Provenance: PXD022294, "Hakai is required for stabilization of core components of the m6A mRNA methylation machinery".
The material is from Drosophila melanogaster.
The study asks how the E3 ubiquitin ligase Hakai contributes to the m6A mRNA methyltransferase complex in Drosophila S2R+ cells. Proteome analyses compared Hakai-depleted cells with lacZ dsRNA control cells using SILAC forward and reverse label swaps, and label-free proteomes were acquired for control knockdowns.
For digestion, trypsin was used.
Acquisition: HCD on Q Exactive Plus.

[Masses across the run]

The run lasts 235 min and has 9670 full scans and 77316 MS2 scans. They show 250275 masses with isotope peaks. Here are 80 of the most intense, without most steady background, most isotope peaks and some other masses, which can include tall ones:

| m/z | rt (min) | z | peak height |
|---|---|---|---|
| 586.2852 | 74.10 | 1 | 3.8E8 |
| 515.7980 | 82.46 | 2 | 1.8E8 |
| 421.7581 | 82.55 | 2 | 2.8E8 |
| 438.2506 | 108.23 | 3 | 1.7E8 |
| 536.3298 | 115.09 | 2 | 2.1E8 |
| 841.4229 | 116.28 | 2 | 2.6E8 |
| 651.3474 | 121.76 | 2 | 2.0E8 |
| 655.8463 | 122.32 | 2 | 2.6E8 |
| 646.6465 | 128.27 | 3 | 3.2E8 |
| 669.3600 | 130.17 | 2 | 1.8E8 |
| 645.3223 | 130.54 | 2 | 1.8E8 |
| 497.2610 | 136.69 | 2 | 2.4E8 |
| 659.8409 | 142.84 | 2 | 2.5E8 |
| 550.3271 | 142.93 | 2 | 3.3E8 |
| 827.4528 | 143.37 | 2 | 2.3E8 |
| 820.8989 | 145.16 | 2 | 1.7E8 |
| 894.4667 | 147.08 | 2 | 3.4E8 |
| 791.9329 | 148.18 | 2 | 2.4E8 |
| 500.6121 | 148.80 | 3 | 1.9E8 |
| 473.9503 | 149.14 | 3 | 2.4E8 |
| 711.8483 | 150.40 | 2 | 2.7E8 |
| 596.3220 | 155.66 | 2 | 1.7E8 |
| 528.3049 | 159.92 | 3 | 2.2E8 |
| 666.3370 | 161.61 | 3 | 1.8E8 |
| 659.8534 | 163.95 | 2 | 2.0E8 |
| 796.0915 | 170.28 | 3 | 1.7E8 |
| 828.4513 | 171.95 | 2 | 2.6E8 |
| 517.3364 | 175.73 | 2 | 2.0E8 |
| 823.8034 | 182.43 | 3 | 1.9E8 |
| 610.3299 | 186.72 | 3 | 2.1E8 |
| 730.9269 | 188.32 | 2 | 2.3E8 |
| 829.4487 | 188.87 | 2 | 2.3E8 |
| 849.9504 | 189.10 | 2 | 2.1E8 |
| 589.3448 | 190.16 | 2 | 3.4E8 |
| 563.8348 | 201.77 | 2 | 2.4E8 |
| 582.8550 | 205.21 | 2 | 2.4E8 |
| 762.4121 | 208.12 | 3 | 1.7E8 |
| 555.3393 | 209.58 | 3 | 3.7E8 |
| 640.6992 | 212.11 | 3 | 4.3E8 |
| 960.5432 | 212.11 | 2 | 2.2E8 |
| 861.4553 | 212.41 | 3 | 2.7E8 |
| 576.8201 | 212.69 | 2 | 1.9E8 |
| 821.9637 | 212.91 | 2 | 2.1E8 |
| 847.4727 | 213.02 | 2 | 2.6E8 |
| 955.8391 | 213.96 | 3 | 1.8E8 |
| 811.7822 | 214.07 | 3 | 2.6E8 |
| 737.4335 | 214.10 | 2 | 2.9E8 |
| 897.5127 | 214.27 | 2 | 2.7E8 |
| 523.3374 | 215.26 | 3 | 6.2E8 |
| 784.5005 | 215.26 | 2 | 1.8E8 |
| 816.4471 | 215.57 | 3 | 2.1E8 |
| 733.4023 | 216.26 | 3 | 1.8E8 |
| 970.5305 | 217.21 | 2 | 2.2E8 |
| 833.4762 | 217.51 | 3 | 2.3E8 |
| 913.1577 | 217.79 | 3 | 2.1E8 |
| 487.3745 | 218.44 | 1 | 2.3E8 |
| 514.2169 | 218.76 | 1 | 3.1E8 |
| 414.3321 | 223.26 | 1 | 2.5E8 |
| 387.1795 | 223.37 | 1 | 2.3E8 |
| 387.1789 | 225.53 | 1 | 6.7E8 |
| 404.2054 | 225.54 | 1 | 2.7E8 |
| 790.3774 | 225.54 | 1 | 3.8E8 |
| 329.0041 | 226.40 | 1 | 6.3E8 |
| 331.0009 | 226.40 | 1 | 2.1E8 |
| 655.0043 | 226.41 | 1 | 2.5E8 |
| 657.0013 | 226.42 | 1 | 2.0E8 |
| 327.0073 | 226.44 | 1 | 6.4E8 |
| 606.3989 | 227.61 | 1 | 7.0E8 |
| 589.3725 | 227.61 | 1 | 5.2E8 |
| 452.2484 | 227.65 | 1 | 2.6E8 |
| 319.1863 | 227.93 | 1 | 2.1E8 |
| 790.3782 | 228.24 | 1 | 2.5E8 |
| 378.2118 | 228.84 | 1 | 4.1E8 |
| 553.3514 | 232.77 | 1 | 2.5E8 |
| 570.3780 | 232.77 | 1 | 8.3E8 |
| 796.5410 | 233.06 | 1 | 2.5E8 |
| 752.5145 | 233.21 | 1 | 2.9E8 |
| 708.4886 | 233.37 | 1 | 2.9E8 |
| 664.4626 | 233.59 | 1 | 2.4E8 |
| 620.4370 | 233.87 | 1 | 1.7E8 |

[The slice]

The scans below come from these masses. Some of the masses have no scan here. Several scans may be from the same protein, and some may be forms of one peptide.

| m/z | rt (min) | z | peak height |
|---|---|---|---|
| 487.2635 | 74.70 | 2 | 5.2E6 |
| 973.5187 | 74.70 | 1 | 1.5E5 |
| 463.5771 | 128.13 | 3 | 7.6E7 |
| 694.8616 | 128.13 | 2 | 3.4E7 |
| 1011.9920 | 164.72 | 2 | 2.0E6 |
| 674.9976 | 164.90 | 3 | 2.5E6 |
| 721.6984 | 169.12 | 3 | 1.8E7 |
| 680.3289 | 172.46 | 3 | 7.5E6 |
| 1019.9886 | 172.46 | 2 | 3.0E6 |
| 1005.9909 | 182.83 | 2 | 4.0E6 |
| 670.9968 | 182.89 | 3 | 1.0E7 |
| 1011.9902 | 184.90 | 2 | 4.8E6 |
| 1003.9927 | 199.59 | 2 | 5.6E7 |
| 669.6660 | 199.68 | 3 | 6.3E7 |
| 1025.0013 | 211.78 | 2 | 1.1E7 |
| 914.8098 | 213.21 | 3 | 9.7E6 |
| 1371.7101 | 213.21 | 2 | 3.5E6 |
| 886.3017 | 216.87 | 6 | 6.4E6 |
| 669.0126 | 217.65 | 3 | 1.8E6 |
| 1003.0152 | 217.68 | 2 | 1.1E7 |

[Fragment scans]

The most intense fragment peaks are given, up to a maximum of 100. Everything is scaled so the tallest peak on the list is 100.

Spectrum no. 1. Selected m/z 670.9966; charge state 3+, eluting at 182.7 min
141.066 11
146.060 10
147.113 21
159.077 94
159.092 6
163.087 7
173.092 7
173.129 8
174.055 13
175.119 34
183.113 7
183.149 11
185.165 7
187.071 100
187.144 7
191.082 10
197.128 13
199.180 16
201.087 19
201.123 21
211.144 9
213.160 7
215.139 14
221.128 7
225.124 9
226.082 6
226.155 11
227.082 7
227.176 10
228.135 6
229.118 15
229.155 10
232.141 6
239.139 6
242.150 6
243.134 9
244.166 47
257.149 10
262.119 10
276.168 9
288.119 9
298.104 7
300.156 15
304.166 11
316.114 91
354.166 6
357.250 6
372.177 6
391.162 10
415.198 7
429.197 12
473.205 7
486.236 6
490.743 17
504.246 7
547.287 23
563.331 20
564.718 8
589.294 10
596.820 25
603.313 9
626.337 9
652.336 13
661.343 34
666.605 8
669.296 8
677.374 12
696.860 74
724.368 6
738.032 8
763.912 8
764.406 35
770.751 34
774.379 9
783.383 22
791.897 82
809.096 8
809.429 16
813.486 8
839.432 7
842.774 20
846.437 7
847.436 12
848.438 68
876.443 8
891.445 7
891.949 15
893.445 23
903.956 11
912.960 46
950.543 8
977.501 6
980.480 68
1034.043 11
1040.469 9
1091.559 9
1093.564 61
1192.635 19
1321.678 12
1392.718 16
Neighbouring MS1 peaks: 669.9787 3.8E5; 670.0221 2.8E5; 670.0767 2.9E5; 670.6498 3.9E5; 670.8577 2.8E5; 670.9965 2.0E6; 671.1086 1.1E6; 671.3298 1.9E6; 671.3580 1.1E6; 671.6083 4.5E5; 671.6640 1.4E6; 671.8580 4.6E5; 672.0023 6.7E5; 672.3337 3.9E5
Sequences that fit:
  DAELW(kyn)AEVLSESNPYKR (good)
Identified fragments:
- 159.077: a2
- 159.092: W immonium
- 173.092: internal AE-CO
- 173.129: internal LS-CO
- 175.119: y1
- 183.113: internal LS-H2O
- 185.165: internal VL-CO
- 187.071: b2
- 201.087: internal AE
- 201.123: internal LS
- 213.160: internal VL
- 215.139: internal EL-CO
- 225.124: internal EL-H2O
- 229.118: internal EV
- 243.134: internal EL
- 262.119: internal W(kyn)A
- 288.119: a3
- 298.104: b3-H2O
- 300.156: internal AEV
- 304.166: internal LW(kyn)
- 316.114: b3
- 391.162: internal W(kyn)AE
- 429.197: b4
- 490.743: y8++
- 504.246: internal AELW(kyn)
- 547.287: y9++
- 563.331: y4
- 596.820: y10++
- 652.336: y11-H2O++
- 661.343: y11++
- 677.374: y5
- 696.860: y12++
- 764.406: y6
- 783.383: y13-NH3++
- 791.897: y13++
- 839.432: y14-H2O++
- 848.438: y14++
- 893.445: y7
- 903.956: y15-H2O++
- 912.960: y15++
- 980.480: y8
- 1093.564: y9
- 1192.635: y10
- 1321.678: y11
- 1392.718: y12

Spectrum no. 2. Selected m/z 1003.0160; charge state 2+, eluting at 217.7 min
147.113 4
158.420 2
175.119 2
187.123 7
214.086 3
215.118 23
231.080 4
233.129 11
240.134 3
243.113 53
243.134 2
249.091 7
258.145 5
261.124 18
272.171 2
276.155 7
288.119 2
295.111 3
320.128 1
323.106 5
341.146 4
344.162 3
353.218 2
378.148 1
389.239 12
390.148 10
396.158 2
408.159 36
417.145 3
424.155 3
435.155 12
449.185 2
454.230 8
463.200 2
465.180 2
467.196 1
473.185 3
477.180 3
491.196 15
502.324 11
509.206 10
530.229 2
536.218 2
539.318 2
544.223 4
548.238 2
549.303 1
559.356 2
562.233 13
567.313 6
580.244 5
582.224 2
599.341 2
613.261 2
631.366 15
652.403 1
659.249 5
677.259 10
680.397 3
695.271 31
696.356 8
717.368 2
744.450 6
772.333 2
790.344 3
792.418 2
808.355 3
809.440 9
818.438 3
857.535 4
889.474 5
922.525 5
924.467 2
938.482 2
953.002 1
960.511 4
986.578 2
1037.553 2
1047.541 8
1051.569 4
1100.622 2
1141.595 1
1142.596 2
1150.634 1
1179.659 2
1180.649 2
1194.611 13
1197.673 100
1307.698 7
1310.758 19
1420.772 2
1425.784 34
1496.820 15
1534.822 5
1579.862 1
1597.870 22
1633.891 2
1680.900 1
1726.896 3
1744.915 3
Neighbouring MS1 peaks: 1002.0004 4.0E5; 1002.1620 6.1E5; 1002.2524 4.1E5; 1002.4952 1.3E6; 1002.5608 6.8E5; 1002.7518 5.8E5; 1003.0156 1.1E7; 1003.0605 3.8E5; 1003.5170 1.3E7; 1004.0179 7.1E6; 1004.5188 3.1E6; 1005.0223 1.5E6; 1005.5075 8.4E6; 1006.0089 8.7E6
Sequences that fit:
  (ac)-AFM(ox)TADLPNELIELLEK (good)
Identified fragments:
- 147.113: y1
- 231.080: internal M(ox)T-H2O
- 233.129: a2
- 243.113: b2-H2O
- 243.134: internal EL
- 249.091: internal M(ox)T
- 258.145: y2-H2O
- 261.124: b2
- 276.155: y2
- 288.119: internal TAD
- 295.111: internal FM(ox)
- 320.128: internal M(ox)TA
- 341.146: internal PNE
- 344.162: b3-CH4SO
- 378.148: internal FM(ox)T-H2O
- 389.239: y3
- 390.148: b3-H2O
- 396.158: internal FM(ox)T
- 408.159: b3
- 435.155: internal M(ox)TAD
- 454.230: internal LPNE
- 467.196: internal FM(ox)TA
- 491.196: b4-H2O
- 502.324: y4
- 509.206: b4
- 562.233: b5-H2O
- 567.313: internal PNELI
- 580.244: b5
- 599.341: y10++
- 631.366: y5
- 677.259: b6-H2O
- 695.271: b6
- 696.356: internal PNELIE
- 744.450: y6
- 790.344: b7-H2O
- 808.355: b7
- 857.535: y7
- 986.578: y8
- 1100.622: y9
- 1179.659: y10-H2O
- 1180.649: y10-NH3
- 1197.673: y10
- 1310.758: y11
- 1425.784: y12
- 1496.820: y13
- 1579.862: y14-H2O
- 1597.870: y14
- 1680.900: y15-CH4SO
- 1726.896: y15-H2O
- 1744.915: y15

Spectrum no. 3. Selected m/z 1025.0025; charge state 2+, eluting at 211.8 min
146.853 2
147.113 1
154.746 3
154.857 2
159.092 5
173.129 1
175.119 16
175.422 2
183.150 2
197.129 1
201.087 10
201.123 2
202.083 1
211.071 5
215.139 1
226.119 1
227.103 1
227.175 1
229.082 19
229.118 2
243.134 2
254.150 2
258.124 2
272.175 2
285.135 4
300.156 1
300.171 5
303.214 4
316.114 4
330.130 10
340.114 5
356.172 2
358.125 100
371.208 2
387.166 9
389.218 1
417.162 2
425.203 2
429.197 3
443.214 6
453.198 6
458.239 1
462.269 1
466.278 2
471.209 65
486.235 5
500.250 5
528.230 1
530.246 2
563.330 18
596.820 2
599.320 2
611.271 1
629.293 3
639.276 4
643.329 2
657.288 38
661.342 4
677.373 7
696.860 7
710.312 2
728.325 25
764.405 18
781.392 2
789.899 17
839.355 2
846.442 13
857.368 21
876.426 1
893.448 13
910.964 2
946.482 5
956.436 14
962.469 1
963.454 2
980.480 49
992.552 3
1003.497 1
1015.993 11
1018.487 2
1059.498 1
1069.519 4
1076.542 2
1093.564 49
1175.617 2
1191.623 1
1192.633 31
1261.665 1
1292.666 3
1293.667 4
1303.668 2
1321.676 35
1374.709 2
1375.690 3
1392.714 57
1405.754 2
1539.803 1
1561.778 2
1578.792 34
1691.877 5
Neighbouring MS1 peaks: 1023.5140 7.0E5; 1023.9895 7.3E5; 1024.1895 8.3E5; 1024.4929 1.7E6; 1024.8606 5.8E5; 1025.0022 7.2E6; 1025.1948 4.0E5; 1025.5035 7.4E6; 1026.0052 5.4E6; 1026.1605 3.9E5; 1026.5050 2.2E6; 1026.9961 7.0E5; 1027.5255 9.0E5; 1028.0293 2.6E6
Relative to scan 1, this peptide measures about 38.02 Da heavier. The peaks in common include scan 1's y8, y9, y10, y10++, y11, y11++, y12 and y12++.
Sequences that fit:
  (ac)-DAELWAEVLSESNPYKR (good)
Identified fragments:
- 159.092: W immonium
- 173.129: internal LS-CO
- 175.119: y1
- 201.087: a2
- 201.123: internal LS
- 202.083: internal SN
- 211.071: b2-H2O
- 215.139: internal EL-CO
- 229.082: b2
- 229.118: internal EV
- 243.134: internal EL
- 258.124: internal WA
- 272.175: internal LW-CO
- 300.156: internal AEV
- 300.171: internal LW
- 303.214: y2
- 330.130: a3
- 340.114: b3-H2O
- 358.125: b3
- 371.208: internal LWA
- 387.166: internal WAE
- 389.218: internal PYK
- 443.214: a4
- 453.198: b4-H2O
- 466.278: y3
- 471.209: b4
- 486.235: internal WAEV
- 500.250: internal AELW
- 563.330: y4
- 596.820: y10++
- 629.293: a5
- 639.276: b5-H2O
- 657.288: b5
- 661.342: y11++
- 677.373: y5
- 696.860: y12++
- 710.312: b6-H2O
- 728.325: b6
- 764.405: y6
- 781.392: y13-NH3++
- 789.899: y13++
- 839.355: b7-H2O
- 846.442: y14++
- 857.368: b7
- 876.426: y7-NH3
- 893.448: y7
- 910.964: y15++
- 946.482: y16++
- 956.436: b8
- 962.469: y8-H2O
- 963.454: y8-NH3
- 980.480: y8
- 1015.993: p-H2O++
- 1069.519: b9
- 1076.542: y9-NH3
- 1093.564: y9
- 1175.617: y10-NH3
- 1192.633: y10
- 1303.668: y11-H2O
- 1321.676: y11
- 1374.709: y12-H2O
- 1375.690: y12-NH3
- 1392.714: y12
- 1561.778: y13-NH3
- 1578.792: y13
- 1691.877: y14

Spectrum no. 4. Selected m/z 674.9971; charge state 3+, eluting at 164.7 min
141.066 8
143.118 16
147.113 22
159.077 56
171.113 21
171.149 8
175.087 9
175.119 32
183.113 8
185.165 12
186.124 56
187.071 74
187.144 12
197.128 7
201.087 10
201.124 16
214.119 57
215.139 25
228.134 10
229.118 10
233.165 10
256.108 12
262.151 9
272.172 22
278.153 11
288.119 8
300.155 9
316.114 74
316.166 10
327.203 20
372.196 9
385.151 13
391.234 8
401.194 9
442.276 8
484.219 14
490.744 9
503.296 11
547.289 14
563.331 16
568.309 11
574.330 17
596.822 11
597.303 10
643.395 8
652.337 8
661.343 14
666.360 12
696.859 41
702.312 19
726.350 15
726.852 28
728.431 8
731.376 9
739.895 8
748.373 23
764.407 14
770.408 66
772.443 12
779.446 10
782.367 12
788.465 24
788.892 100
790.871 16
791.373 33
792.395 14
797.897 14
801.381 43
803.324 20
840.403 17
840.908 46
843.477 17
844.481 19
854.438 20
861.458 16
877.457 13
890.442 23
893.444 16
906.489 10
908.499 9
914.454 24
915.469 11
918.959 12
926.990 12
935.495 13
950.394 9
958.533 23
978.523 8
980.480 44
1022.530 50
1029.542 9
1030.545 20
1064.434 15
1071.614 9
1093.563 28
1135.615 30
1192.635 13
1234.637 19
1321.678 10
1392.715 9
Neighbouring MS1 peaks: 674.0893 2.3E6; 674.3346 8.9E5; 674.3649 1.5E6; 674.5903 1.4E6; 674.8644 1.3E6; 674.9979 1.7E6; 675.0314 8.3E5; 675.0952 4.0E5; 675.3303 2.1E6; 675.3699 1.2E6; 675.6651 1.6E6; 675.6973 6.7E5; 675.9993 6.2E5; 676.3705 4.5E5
Relative to scan 1, the neutral mass is about 12.00 Da heavier. Shared peaks include that scan's y9, y9++, y10, y10++, y11, y11++, y12 and y12++. Moved by the same mass, divided by the ion's charge: that scan's y13++ to 797.897, y14++ to 854.438, y15++ to 918.959.
Sequences that fit:
  DAELW(ox)AEVLSESNPYKR (good)
Identified fragments:
- 159.077: a2
- 175.119: y1
- 187.071: b2
- 288.119: a3
- 300.155: internal AEV
- 316.114: b3
- 490.744: y8++
- 547.289: y9++
- 563.331: y4
- 596.822: y10++
- 652.337: y11-H2O++
- 661.343: y11++
- 696.859: y12++
- 702.312: b6
- 764.407: y6
- 788.892: y13-H2O++
- 797.897: y13++
- 854.438: y14++
- 893.444: y7
- 918.959: y15++
- 980.480: y8
- 1093.563: y9
- 1192.635: y10
- 1321.678: y11
- 1392.715: y12

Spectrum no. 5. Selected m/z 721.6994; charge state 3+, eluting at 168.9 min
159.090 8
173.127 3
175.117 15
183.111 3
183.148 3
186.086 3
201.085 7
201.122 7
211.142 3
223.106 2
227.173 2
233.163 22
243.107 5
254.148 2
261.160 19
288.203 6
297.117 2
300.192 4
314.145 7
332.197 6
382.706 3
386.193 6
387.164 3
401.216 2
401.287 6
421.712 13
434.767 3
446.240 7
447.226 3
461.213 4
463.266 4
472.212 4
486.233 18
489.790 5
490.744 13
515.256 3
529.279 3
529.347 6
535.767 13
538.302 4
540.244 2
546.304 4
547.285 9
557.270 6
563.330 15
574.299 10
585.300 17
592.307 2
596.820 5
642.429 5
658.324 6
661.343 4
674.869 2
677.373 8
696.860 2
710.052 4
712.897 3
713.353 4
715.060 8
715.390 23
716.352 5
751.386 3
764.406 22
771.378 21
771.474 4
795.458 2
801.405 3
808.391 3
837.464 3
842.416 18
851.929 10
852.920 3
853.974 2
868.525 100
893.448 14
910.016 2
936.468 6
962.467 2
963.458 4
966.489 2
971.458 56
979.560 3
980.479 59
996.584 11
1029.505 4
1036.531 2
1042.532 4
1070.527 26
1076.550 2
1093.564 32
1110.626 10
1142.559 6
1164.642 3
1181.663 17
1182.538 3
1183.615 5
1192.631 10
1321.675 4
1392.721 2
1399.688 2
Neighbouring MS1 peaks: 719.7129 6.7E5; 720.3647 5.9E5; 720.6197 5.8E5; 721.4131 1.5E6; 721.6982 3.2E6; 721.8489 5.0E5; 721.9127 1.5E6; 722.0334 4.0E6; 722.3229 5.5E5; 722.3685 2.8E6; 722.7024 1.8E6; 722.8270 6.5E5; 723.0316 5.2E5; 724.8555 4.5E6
Against scan 3, the neutral mass is about 114.09 Da heavier. Recurring here: scan 3's y8, y9, y10, y10++, y11, y11++, y12 and y12++. Moved by the same mass: that scan's b3 to 472.212 (b4 here), b4 to 585.300 (b5 here), b5 to 771.378 (b6 here), b6 to 842.416 (b7 here), b7 to 971.458 (b8 here).
Sequences that fit:
  RDAELWAEVLSESNPYKR (firm)
Identified fragments:
- 159.090: W immonium
- 173.127: internal LS-CO
- 175.117: y1
- 183.111: internal LS-H2O
- 201.085: internal AE
- 201.122: internal LS
- 300.192: internal VLS
- 382.706: y6++
- 386.193: b6++
- 387.164: internal WAE
- 421.712: b7++
- 447.226: y7++
- 472.212: b4
- 486.233: b8++
- 490.744: y8++
- 535.767: b9++
- 546.304: y4-NH3
- 547.285: y9++
- 563.330: y4
- 585.300: b5
- 592.307: b10++
- 596.820: y10++
- 661.343: y11++
- 677.373: y5
- 696.860: y12++
- 764.406: y6
- 771.378: b6
- 842.416: b7
- 893.448: y7
- 962.467: y8-H2O
- 963.458: y8-NH3
- 971.458: b8
- 980.479: y8
- 1042.532: a9
- 1070.527: b9
- 1093.564: y9
- 1183.615: b10
- 1192.631: y10
- 1321.675: y11
- 1392.721: y12
- 1399.688: b12
Probable second peptide in the scan: LFANQPELQILR (2+), giving b2 261.160, y2 288.203, b3 332.197, y3 401.287, b4 446.240, y4 529.347, b5 574.299, y5 642.429, y6 771.474, y7 868.525, y8 996.584, y9 1110.626, y10 1181.663

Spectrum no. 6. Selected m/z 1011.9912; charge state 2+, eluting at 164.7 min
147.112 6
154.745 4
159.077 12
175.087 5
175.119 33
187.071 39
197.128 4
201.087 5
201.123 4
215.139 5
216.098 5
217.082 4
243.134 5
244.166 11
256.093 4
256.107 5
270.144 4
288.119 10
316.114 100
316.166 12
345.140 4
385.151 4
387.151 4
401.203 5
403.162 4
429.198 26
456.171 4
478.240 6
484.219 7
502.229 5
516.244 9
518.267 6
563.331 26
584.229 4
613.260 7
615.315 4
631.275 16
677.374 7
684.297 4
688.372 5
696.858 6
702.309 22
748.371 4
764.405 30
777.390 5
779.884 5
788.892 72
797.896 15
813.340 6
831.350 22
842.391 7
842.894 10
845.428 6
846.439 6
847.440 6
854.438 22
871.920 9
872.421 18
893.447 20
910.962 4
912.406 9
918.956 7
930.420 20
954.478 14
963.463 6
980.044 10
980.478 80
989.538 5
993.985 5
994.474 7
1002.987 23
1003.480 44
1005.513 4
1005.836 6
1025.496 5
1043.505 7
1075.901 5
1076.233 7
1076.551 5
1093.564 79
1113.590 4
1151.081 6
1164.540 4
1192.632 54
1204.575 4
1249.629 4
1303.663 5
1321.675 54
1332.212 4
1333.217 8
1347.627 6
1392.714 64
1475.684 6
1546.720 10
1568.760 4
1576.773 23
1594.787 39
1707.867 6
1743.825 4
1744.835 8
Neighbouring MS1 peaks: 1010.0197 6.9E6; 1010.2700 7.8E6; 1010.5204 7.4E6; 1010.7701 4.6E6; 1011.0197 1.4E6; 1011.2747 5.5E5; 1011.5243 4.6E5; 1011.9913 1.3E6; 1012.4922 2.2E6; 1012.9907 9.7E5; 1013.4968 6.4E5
The same neutral mass as scan 4, in a different charge state and at about the same time. Shared peaks include that scan's y9, y10, y11, y12, y12++, y13++, y14++ and y15++.
Sequences that fit:
  DAELW(ox)AEVLSESNPYKR (good)
Identified fragments:
- 159.077: a2
- 175.119: y1
- 187.071: b2
- 201.087: internal AE
- 201.123: internal LS
- 215.139: internal EL-CO
- 217.082: internal SE
- 243.134: internal EL
- 288.119: a3
- 316.114: b3
- 316.166: internal LW(ox)
- 385.151: internal W(ox)AE-H2O
- 401.203: a4
- 403.162: internal W(ox)AE
- 429.198: b4
- 502.229: internal W(ox)AEV
- 516.244: internal AELW(ox)
- 563.331: y4
- 613.260: b5-H2O
- 631.275: b5
- 677.374: y5
- 684.297: b6-H2O
- 696.858: y12++
- 702.309: b6
- 764.405: y6
- 788.892: y13-H2O++
- 797.896: y13++
- 813.340: b7-H2O
- 831.350: b7
- 845.428: y14-H2O++
- 854.438: y14++
- 893.447: y7
- 912.406: b8-H2O
- 918.956: y15++
- 930.420: b8
- 954.478: y16++
- 980.478: y8
- 1002.987: p-H2O++
- 1003.480: p-NH3++
- 1025.496: b9-H2O
- 1043.505: b9
- 1093.564: y9
- 1192.632: y10
- 1303.663: y11-H2O
- 1321.675: y11
- 1392.714: y12
- 1576.773: y13-H2O
- 1594.787: y13
- 1707.867: y14

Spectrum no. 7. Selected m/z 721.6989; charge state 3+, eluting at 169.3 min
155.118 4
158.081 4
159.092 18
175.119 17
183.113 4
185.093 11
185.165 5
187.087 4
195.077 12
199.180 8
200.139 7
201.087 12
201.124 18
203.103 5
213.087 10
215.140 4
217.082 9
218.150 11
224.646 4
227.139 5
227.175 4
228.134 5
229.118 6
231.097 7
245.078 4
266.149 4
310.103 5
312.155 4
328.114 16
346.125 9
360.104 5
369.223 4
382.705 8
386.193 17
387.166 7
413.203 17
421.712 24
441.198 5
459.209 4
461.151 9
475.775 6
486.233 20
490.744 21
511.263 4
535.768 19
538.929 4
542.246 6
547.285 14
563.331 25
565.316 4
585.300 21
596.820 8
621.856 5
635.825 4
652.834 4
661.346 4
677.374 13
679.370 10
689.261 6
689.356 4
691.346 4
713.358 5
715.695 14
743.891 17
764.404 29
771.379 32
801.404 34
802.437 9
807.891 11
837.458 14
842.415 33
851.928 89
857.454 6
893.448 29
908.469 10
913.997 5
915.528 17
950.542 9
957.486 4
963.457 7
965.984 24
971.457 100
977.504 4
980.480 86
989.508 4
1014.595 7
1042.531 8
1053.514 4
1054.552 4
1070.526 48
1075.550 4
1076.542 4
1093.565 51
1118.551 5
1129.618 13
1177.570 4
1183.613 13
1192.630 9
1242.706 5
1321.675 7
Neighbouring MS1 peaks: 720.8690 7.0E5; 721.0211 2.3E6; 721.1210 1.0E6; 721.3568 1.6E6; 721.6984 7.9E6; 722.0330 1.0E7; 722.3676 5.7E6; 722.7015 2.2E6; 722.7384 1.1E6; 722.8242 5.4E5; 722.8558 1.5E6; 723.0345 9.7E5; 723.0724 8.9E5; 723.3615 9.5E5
Same precursor as scan 5 and at about the same time. Recurring here: that scan's y8, y8++, y9, y9++, y10, y10++, y11 and y11++.
Sequences that fit:
  RDAELWAEVLSESNPYKR (firm)
Identified fragments:
- 159.092: W immonium
- 175.119: y1
- 183.113: internal LS-H2O
- 201.087: internal AE
- 201.124: internal LS
- 217.082: internal SE
- 229.118: internal EV
- 382.705: y6++
- 386.193: b6++
- 387.166: internal WAE
- 413.203: b7-NH3++
- 421.712: b7++
- 486.233: b8++
- 490.744: y8++
- 535.768: b9++
- 547.285: y9++
- 563.331: y4
- 585.300: b5
- 596.820: y10++
- 635.825: b11++
- 652.834: y11-NH3++
- 661.346: y11++
- 677.374: y5
- 691.346: b12-H2O++
- 715.695: p-H2O+++
- 764.404: y6
- 771.379: b6
- 842.415: b7
- 893.448: y7
- 963.457: y8-NH3
- 971.457: b8
- 980.480: y8
- 1042.531: a9
- 1070.526: b9
- 1075.550: y9-H2O
- 1076.542: y9-NH3
- 1093.565: y9
- 1183.613: b10
- 1192.630: y10
- 1321.675: y11

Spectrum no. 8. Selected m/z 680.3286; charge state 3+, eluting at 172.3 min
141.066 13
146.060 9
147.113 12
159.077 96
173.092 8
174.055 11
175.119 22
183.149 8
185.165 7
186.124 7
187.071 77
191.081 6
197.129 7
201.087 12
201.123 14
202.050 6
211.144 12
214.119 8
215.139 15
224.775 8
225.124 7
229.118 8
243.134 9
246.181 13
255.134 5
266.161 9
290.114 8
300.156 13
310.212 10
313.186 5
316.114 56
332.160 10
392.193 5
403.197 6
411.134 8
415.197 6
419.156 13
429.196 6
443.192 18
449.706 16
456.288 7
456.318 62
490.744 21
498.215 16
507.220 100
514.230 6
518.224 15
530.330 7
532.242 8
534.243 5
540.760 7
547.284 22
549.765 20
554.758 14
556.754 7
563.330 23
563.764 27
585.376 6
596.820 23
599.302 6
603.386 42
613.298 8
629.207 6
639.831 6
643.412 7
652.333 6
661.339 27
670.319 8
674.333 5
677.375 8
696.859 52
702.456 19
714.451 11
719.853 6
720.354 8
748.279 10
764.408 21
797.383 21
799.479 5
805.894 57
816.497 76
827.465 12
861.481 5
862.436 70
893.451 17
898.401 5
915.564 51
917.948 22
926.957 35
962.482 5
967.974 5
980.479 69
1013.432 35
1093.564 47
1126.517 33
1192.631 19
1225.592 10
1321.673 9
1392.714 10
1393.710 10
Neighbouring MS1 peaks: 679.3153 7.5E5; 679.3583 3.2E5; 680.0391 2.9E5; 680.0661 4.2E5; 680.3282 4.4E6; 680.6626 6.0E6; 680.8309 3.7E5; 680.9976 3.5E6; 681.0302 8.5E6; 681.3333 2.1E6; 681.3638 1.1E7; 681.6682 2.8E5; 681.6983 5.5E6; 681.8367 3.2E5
Compared with scan 3, the neutral mass is about 10.03 Da lighter. The peaks in common include scan 3's y8, y9, y10, y10++, y11, y11++, y12 and y12++.
Sequences that fit:
  DAELW(diox)AEVLSESNPYKR (good)
Identified fragments:
- 159.077: a2
- 173.092: internal AE-CO
- 175.119: y1
- 187.071: b2
- 201.087: internal AE
- 201.123: internal LS
- 215.139: internal EL-CO
- 225.124: internal EL-H2O
- 229.118: internal EV
- 243.134: internal EL
- 290.114: internal W(diox)A
- 300.156: internal AEV
- 316.114: b3
- 332.160: internal LW(diox)
- 403.197: internal LW(diox)A
- 419.156: internal W(diox)AE
- 429.196: b4
- 490.744: y8++
- 518.224: internal W(diox)AEV
- 532.242: internal AELW(diox)
- 547.284: y9++
- 563.330: y4
- 596.820: y10++
- 652.333: y11-H2O++
- 661.339: y11++
- 677.375: y5
- 696.859: y12++
- 764.408: y6
- 797.383: y13-NH3++
- 805.894: y13++
- 862.436: y14++
- 893.451: y7
- 917.948: y15-H2O++
- 926.957: y15++
- 962.482: y16++
- 980.479: y8
- 1093.564: y9
- 1192.631: y10
- 1321.673: y11
- 1392.714: y12
- 1393.710: y12 M+1

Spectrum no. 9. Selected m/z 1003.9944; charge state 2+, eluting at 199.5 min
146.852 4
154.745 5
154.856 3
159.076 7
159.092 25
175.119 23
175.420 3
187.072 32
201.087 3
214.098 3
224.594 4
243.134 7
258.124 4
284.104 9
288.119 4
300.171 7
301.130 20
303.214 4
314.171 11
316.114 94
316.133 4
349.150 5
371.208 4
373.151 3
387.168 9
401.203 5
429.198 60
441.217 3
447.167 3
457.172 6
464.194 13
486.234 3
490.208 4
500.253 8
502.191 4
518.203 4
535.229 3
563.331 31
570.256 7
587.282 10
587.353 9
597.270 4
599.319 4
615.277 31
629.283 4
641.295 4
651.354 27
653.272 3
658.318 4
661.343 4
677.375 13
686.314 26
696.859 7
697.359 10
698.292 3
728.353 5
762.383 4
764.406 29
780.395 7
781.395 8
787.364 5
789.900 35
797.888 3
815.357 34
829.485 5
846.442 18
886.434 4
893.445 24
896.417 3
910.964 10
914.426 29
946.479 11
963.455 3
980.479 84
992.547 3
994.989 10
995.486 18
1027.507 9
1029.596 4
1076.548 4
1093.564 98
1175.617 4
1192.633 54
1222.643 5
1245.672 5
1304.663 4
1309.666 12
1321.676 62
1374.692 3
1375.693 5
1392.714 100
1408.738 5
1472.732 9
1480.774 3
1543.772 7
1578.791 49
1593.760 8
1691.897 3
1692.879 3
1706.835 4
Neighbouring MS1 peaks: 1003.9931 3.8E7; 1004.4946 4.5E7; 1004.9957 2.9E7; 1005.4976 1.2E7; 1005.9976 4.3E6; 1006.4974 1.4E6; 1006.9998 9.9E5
Relative to scan 1, this peptide measures about 3.99 Da lighter. The peaks in common include that scan's y7, y8, y9, y10, y11, y11++, y12 and y12++. Shifted by that mass, divided by the ion's charge: scan 1's y13++ to 789.900, y14++ to 846.442, y15++ to 910.964.
Sequences that fit:
  DAELWAEVLSESNPYKR (firm)
Identified fragments:
- 159.076: a2
- 159.092: W immonium
- 175.119: y1
- 187.072: b2
- 201.087: internal AE
- 243.134: internal EL
- 258.124: internal WA
- 288.119: a3
- 300.171: internal LW
- 303.214: y2
- 314.171: internal AEL
- 316.114: b3
- 371.208: internal LWA
- 387.168: internal WAE
- 401.203: a4
- 429.198: b4
- 486.234: internal WAEV
- 500.253: internal AELW
- 563.331: y4
- 587.282: a5
- 597.270: b5-H2O
- 615.277: b5
- 658.318: a6
- 661.343: y11++
- 677.375: y5
- 686.314: b6
- 696.859: y12++
- 697.359: y12++ M+1
- 764.406: y6
- 787.364: a7
- 789.900: y13++
- 815.357: b7
- 846.442: y14++
- 886.434: a8
- 893.445: y7
- 896.417: b8-H2O
- 910.964: y15++
- 914.426: b8
- 946.479: y16++
- 963.455: y8-NH3
- 980.479: y8
- 994.989: p-H2O++
- 995.486: p-NH3++
- 1027.507: b9
- 1093.564: y9
- 1192.633: y10
- 1321.676: y11
- 1374.692: y12-H2O
- 1375.693: y12-NH3
- 1392.714: y12
- 1578.791: y13

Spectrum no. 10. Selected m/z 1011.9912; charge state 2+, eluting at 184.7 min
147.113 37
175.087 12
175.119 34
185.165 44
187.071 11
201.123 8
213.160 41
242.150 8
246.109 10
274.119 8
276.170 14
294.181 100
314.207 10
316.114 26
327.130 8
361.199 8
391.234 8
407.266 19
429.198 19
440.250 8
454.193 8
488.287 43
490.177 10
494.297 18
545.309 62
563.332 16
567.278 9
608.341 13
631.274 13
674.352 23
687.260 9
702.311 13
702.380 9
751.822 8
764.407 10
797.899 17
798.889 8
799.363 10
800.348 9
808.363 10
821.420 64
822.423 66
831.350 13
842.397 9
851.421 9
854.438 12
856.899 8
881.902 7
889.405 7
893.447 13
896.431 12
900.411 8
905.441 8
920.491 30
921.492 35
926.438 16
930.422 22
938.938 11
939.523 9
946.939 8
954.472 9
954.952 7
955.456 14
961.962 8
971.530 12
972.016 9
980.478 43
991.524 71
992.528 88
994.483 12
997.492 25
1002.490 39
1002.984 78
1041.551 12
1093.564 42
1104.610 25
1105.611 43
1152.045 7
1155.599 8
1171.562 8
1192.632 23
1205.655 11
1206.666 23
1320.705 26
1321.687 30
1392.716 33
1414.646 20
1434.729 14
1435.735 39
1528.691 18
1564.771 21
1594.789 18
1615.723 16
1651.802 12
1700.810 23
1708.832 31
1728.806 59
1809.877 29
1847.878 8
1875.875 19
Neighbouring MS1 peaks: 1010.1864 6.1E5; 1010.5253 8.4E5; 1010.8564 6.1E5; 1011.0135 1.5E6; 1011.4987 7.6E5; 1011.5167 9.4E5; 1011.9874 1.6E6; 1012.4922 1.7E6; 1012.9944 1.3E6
Same precursor as scan 6, but 20 min later. Shared peaks include scan 6's y9, y10, y11, y12, y13, y13++, y14++ and y16++.
Sequences that fit:
  DAELW(ox)AEVLSESNPYKR (good)
Identified fragments:
- 175.119: y1
- 187.071: b2
- 316.114: b3
- 429.198: b4
- 563.332: y4
- 631.274: b5
- 702.311: b6
- 764.407: y6
- 797.899: y13++
- 831.350: b7
- 854.438: y14++
- 893.447: y7
- 930.422: b8
- 954.472: y16++
- 980.478: y8
- 1002.984: p-H2O++
- 1093.564: y9
- 1192.632: y10
- 1321.687: y11
- 1392.716: y12
- 1594.789: y13

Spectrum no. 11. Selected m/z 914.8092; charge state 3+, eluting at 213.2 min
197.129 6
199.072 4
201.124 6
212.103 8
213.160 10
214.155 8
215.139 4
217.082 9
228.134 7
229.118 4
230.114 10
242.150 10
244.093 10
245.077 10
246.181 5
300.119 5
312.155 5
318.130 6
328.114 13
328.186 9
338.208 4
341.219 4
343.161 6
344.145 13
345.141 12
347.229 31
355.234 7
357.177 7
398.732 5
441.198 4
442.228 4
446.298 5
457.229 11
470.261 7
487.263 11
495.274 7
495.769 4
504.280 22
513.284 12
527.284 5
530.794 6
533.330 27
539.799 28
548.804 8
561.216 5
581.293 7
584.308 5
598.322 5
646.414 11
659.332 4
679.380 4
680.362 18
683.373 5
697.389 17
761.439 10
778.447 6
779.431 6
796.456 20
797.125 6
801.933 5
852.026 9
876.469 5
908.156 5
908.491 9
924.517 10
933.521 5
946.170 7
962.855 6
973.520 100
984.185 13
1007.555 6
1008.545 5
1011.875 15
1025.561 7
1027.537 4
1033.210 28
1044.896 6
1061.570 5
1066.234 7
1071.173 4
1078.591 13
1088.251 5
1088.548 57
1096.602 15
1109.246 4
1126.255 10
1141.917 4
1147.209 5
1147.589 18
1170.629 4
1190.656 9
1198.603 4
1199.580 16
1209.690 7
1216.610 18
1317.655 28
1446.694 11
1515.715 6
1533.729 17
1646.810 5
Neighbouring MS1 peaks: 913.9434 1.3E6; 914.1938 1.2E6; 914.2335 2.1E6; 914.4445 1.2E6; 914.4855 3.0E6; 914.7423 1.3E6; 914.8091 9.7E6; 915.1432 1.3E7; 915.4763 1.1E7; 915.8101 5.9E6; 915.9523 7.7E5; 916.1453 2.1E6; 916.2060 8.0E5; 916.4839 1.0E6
Sequences that fit:
  QLIDQVVQTALSETQDPDDISVTVK (firm)
Identified fragments:
- 199.072: internal SE-H2O
- 201.124: internal LS
- 212.103: internal QT-H2O
- 214.155: a2
- 215.139: y4-NH3++
- 217.082: internal SE
- 228.134: internal QV
- 229.118: internal ID
- 230.114: internal QT
- 242.150: b2
- 244.093: internal DQ
- 246.181: y2
- 300.119: internal SET-H2O
- 318.130: internal SET
- 328.114: internal DPD
- 338.208: b3-NH3
- 343.161: internal DQV
- 344.145: internal DDI
- 345.141: internal TQD
- 347.229: y3
- 355.234: b3
- 357.177: internal IDQ
- 441.198: internal PDDI
- 442.228: internal DQVV
- 446.298: y4
- 470.261: b4
- 487.263: y9++
- 533.330: y5
- 581.293: b5-NH3
- 598.322: b5
- 646.414: y6
- 659.332: y12++
- 679.380: b6-H2O
- 680.362: b6-NH3
- 697.389: b6
- 761.439: y7
- 778.447: b7-H2O
- 779.431: b7-NH3
- 796.456: b7
- 876.469: y8
- 924.517: b8
- 973.520: y9
- 1007.555: b9-H2O
- 1008.545: b9-NH3
- 1025.561: b9
- 1078.591: b10-H2O
- 1088.548: y10
- 1096.602: b10
- 1198.603: y11-H2O
- 1199.580: y11-NH3
- 1209.690: b11
- 1216.610: y11
- 1317.655: y12
- 1446.694: y13
- 1515.715: y14-H2O
- 1533.729: y14
- 1646.810: y15

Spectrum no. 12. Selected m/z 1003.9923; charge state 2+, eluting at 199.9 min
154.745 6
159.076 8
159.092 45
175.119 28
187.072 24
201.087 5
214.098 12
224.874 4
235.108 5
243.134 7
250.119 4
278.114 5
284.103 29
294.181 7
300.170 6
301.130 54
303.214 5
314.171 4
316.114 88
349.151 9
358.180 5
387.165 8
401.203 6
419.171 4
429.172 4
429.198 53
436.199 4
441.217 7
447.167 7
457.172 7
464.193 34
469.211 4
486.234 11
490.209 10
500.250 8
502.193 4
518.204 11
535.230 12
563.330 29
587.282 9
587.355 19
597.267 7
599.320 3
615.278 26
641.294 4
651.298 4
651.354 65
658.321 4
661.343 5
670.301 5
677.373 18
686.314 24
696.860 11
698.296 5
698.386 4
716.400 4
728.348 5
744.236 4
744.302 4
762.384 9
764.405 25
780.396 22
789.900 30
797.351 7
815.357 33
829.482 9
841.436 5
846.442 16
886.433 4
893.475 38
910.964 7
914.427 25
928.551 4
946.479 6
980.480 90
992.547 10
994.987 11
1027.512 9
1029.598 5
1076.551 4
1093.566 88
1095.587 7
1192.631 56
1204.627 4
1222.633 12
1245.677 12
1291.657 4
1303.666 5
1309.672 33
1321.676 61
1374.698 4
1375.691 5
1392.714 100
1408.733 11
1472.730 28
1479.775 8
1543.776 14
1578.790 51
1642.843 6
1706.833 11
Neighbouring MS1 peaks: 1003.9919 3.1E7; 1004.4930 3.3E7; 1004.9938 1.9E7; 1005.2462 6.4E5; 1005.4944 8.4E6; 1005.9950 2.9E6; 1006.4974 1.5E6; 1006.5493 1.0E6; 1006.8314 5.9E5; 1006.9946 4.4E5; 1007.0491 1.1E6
The same precursor as scan 9 and at about the same time. Recurring here: that scan's y11++, y12, y12++, y13, y13++, y14++, y15++ and y16++.
Sequences that fit:
  DAELWAEVLSESNPYKR (firm)
Identified fragments:
- 159.076: a2
- 159.092: W immonium
- 175.119: y1
- 187.072: b2
- 201.087: internal AE
- 243.134: internal EL
- 300.170: internal LW
- 303.214: y2
- 314.171: internal AEL
- 316.114: b3
- 387.165: internal WAE
- 401.203: a4
- 429.198: b4
- 486.234: internal WAEV
- 500.250: internal AELW
- 563.330: y4
- 587.282: a5
- 597.267: b5-H2O
- 615.278: b5
- 658.321: a6
- 661.343: y11++
- 677.373: y5
- 686.314: b6
- 696.860: y12++
- 764.405: y6
- 789.900: y13++
- 797.351: b7-H2O
- 815.357: b7
- 846.442: y14++
- 886.433: a8
- 910.964: y15++
- 914.427: b8
- 946.479: y16++
- 980.480: y8
- 994.987: p-H2O++
- 1027.512: b9
- 1093.566: y9
- 1192.631: y10
- 1303.666: y11-H2O
- 1321.676: y11
- 1374.698: y12-H2O
- 1375.691: y12-NH3
- 1392.714: y12
- 1578.790: y13

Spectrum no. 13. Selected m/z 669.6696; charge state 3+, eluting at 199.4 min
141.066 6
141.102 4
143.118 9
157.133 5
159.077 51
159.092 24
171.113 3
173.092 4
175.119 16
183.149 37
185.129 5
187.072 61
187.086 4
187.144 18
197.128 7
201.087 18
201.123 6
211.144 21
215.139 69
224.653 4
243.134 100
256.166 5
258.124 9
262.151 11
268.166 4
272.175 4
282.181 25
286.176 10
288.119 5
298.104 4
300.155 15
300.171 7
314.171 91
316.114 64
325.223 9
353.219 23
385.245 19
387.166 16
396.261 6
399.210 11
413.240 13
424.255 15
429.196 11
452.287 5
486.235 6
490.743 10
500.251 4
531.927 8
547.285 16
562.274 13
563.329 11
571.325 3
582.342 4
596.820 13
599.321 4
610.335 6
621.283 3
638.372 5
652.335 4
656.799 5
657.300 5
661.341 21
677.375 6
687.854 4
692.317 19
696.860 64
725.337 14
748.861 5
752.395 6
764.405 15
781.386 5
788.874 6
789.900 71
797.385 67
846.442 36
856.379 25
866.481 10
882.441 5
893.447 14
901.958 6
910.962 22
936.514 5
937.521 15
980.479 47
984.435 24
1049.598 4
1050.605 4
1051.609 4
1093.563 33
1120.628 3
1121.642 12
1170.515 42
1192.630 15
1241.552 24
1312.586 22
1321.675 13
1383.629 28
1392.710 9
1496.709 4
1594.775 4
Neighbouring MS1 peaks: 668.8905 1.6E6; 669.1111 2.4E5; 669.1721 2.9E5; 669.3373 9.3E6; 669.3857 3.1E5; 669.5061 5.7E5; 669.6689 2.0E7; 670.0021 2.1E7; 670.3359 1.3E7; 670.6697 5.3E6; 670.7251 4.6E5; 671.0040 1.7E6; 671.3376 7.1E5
Same neutral mass as scan 9, at another charge and at about the same time. Recurring here: scan 9's y10, y11, y11++, y12, y12++, y13++, y14++ and y15++.
Sequences that fit:
  DAELWAEVLSESNPYKR (good)
Identified fragments:
- 159.077: a2
- 159.092: W immonium
- 173.092: internal AE-CO
- 175.119: y1
- 187.072: b2
- 201.087: internal AE
- 201.123: internal LS
- 215.139: internal EL-CO
- 243.134: internal EL
- 258.124: internal WA
- 272.175: internal LW-CO
- 288.119: a3
- 298.104: b3-H2O
- 300.155: internal AEV
- 300.171: internal LW
- 314.171: internal AEL
- 316.114: b3
- 387.166: internal WAE
- 413.240: internal AEVL
- 429.196: b4
- 486.235: internal WAEV
- 490.743: y8++
- 500.251: internal AELW
- 547.285: y9++
- 563.329: y4
- 596.820: y10++
- 652.335: y11-H2O++
- 661.341: y11++
- 677.375: y5
- 687.854: y12-H2O++
- 696.860: y12++
- 764.405: y6
- 781.386: y13-NH3++
- 789.900: y13++
- 846.442: y14++
- 893.447: y7
- 901.958: y15-H2O++
- 910.962: y15++
- 980.479: y8
- 1093.563: y9
- 1192.630: y10
- 1321.675: y11
- 1392.710: y12

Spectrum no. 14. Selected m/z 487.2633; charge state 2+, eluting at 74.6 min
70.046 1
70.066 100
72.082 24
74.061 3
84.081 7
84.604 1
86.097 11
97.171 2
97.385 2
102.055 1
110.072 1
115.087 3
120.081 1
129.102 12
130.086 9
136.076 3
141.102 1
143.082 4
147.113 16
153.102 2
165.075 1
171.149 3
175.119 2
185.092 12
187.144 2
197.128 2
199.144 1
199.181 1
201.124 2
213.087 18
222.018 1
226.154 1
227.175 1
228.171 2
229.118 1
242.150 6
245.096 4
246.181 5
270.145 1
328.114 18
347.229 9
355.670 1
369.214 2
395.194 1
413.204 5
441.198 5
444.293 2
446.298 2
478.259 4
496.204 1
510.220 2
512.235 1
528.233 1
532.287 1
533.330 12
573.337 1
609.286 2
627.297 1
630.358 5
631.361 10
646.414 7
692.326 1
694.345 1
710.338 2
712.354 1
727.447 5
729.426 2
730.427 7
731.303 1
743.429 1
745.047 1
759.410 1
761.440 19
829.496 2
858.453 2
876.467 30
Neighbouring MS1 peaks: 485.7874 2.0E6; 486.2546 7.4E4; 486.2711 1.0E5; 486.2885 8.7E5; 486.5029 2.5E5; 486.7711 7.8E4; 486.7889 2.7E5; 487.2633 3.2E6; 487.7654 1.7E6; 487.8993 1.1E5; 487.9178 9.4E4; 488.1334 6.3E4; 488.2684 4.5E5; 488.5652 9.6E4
Against scan 11, the neutral mass is about 1768.89 Da lighter. Recurring here: that scan's y2, y3, y4, y5, y6, y7 and y8.
Sequences that fit:
  PDDISVTVK (firm)
Identified fragments:
- 70.066: P immonium
- 72.082: V immonium
- 74.061: T immonium
- 84.081: K-NH3 immonium
- 86.097: L/I immonium
- 129.102: y1-H2O
- 130.086: y1-NH3
- 147.113: y1
- 185.092: a2
- 201.124: internal IS
- 213.087: b2
- 228.171: y2-H2O
- 229.118: internal DI
- 246.181: y2
- 328.114: b3
- 347.229: y3
- 413.204: a4
- 441.198: b4
- 446.298: y4
- 478.259: p-H2O++
- 510.220: b5-H2O
- 528.233: b5
- 533.330: y5
- 609.286: b6-H2O
- 627.297: b6
- 646.414: y6
- 710.338: b7-H2O
- 743.429: y7-H2O
- 761.440: y7
- 858.453: y8-H2O
- 876.467: y8

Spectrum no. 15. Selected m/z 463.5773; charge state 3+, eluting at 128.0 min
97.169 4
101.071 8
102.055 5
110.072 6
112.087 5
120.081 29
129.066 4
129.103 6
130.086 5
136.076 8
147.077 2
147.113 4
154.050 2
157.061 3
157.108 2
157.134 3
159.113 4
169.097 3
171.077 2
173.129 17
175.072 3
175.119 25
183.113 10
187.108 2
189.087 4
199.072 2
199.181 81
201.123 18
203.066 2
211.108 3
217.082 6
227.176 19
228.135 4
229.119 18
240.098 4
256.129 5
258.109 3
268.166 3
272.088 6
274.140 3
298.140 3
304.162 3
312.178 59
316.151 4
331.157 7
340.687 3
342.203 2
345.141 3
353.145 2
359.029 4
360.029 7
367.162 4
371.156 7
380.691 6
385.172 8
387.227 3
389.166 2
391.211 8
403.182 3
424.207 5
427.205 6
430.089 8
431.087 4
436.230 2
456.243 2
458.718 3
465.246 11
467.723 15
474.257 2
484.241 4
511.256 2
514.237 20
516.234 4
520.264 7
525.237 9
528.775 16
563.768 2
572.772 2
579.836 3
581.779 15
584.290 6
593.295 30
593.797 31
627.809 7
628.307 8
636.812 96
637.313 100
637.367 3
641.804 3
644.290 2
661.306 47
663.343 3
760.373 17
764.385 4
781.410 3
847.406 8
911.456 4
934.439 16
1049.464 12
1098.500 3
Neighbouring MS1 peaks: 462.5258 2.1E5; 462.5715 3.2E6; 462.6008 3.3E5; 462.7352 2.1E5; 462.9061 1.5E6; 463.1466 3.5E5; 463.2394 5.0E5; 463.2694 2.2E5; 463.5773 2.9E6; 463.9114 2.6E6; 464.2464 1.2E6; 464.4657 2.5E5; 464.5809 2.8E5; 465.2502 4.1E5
Sequences that fit:
  IILDSSVFSDHR (firm)
Identified fragments:
- 110.072: H immonium
- 112.087: R-NH3 immonium
- 120.081: F immonium
- 147.077: internal SS-CO
- 157.061: internal SS-H2O
- 157.108: y1-H2O
- 159.113: internal SV-CO
- 169.097: internal SV-H2O
- 175.072: internal SS
- 175.119: y1
- 187.108: internal SV
- 199.181: a2
- 201.123: internal LD-CO
- 203.066: internal DS
- 227.176: b2
- 229.119: internal LD
- 256.129: internal SSV-H2O
- 274.140: internal SSV
- 298.140: internal LDS-H2O
- 312.178: y2
- 316.151: internal LDS
- 331.157: y5++
- 342.203: internal ILD
- 380.691: y6++
- 389.166: internal DSSV
- 403.182: internal LDSS
- 424.207: y7++
- 427.205: y3
- 458.718: y8-H2O++
- 467.723: y8++
- 514.237: y4
- 516.234: y9-H2O++
- 525.237: y9++
- 572.772: y10-H2O++
- 581.779: y10++
- 661.306: y5
- 760.373: y6
- 847.406: y7
- 934.439: y8
- 1049.464: y9

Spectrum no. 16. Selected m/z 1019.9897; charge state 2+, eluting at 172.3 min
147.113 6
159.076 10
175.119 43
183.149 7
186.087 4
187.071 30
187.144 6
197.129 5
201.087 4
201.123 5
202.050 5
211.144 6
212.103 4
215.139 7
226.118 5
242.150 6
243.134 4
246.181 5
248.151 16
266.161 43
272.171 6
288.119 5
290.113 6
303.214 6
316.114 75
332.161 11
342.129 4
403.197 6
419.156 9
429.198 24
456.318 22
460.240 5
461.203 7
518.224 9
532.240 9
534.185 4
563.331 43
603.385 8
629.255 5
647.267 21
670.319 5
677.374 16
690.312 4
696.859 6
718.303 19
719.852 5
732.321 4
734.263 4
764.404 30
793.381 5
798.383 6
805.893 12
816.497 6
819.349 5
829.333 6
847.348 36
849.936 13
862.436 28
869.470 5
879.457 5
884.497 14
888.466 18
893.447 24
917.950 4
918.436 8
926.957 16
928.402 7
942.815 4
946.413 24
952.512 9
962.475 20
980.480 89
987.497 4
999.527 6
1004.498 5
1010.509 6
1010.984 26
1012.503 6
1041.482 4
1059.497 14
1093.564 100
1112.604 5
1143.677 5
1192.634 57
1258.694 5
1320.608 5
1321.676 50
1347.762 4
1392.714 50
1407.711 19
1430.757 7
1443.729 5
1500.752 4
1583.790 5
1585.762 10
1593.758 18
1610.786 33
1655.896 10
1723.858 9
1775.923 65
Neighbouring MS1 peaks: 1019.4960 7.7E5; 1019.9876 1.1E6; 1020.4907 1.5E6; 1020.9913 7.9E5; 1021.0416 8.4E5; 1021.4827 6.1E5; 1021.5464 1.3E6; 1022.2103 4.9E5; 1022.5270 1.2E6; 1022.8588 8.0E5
The same neutral mass as scan 8, in a different charge state and at about the same time. Recurring here: scan 8's y10, y11, y12, y12++, y13++, y14++, y15++ and y16++.
Sequences that fit:
  DAELW(diox)AEVLSESNPYKR (good)
Identified fragments:
- 159.076: a2
- 175.119: y1
- 187.071: b2
- 201.087: internal AE
- 201.123: internal LS
- 212.103: internal NP
- 215.139: internal EL-CO
- 243.134: internal EL
- 288.119: a3
- 290.113: internal W(diox)A
- 303.214: y2
- 316.114: b3
- 332.161: internal LW(diox)
- 403.197: internal LW(diox)A
- 419.156: internal W(diox)AE
- 429.198: b4
- 461.203: internal ELW(diox)
- 518.224: internal W(diox)AEV
- 532.240: internal AELW(diox)
- 563.331: y4
- 629.255: b5-H2O
- 647.267: b5
- 677.374: y5
- 690.312: a6
- 696.859: y12++
- 718.303: b6
- 764.404: y6
- 805.893: y13++
- 819.349: a7
- 829.333: b7-H2O
- 847.348: b7
- 862.436: y14++
- 893.447: y7
- 917.950: y15-H2O++
- 918.436: y15-NH3++
- 926.957: y15++
- 928.402: b8-H2O
- 946.413: b8
- 962.475: y16++
- 980.480: y8
- 1010.984: p-H2O++
- 1041.482: b9-H2O
- 1059.497: b9
- 1093.564: y9
- 1192.634: y10
- 1321.676: y11
- 1392.714: y12
- 1593.758: y13-NH3
- 1610.786: y13
- 1723.858: y14

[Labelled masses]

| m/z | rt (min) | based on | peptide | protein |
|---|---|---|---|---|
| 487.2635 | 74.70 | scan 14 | PDDISVTVK | Chc |
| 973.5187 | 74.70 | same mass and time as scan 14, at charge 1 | PDDISVTVK | Chc |
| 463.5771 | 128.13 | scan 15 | IILDSSVFSDHR | Chc |
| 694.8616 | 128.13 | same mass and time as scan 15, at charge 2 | IILDSSVFSDHR | Chc |
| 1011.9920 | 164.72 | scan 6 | DAELW(ox)AEVLSESNPYKR | Chc |
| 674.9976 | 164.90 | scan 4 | DAELW(ox)AEVLSESNPYKR | Chc |
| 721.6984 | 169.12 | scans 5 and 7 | RDAELWAEVLSESNPYKR | Chc |
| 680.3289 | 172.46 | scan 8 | DAELW(diox)AEVLSESNPYKR | Chc |
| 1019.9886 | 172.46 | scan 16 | DAELW(diox)AEVLSESNPYKR | Chc |
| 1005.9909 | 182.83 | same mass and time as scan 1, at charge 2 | DAELW(kyn)AEVLSESNPYKR | Chc |
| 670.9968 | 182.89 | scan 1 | DAELW(kyn)AEVLSESNPYKR | Chc |
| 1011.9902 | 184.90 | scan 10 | DAELW(ox)AEVLSESNPYKR | Chc |
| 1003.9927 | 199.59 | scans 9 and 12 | DAELWAEVLSESNPYKR | Chc |
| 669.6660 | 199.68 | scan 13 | DAELWAEVLSESNPYKR | Chc |
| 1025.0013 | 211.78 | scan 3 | (ac)-DAELWAEVLSESNPYKR | Chc |
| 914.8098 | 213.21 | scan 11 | QLIDQVVQTALSETQDPDDISVTVK | Chc |
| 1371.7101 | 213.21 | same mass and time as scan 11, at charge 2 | QLIDQVVQTALSETQDPDDISVTVK | Chc |
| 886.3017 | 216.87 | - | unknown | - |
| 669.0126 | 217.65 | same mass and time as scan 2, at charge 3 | (ac)-AFM(ox)TADLPNELIELLEK | Chc |
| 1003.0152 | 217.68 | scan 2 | (ac)-AFM(ox)TADLPNELIELLEK | Chc |

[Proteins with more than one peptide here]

- Scans 1, 2, 3, 4, 5, 6, 7, 8, 9, 10, 11, 12, 13, 14, 15 and 16: 6 peptides of Clathrin heavy chain (Chc, P29742). These scans cover residues 952-1023 of its 1678 residues.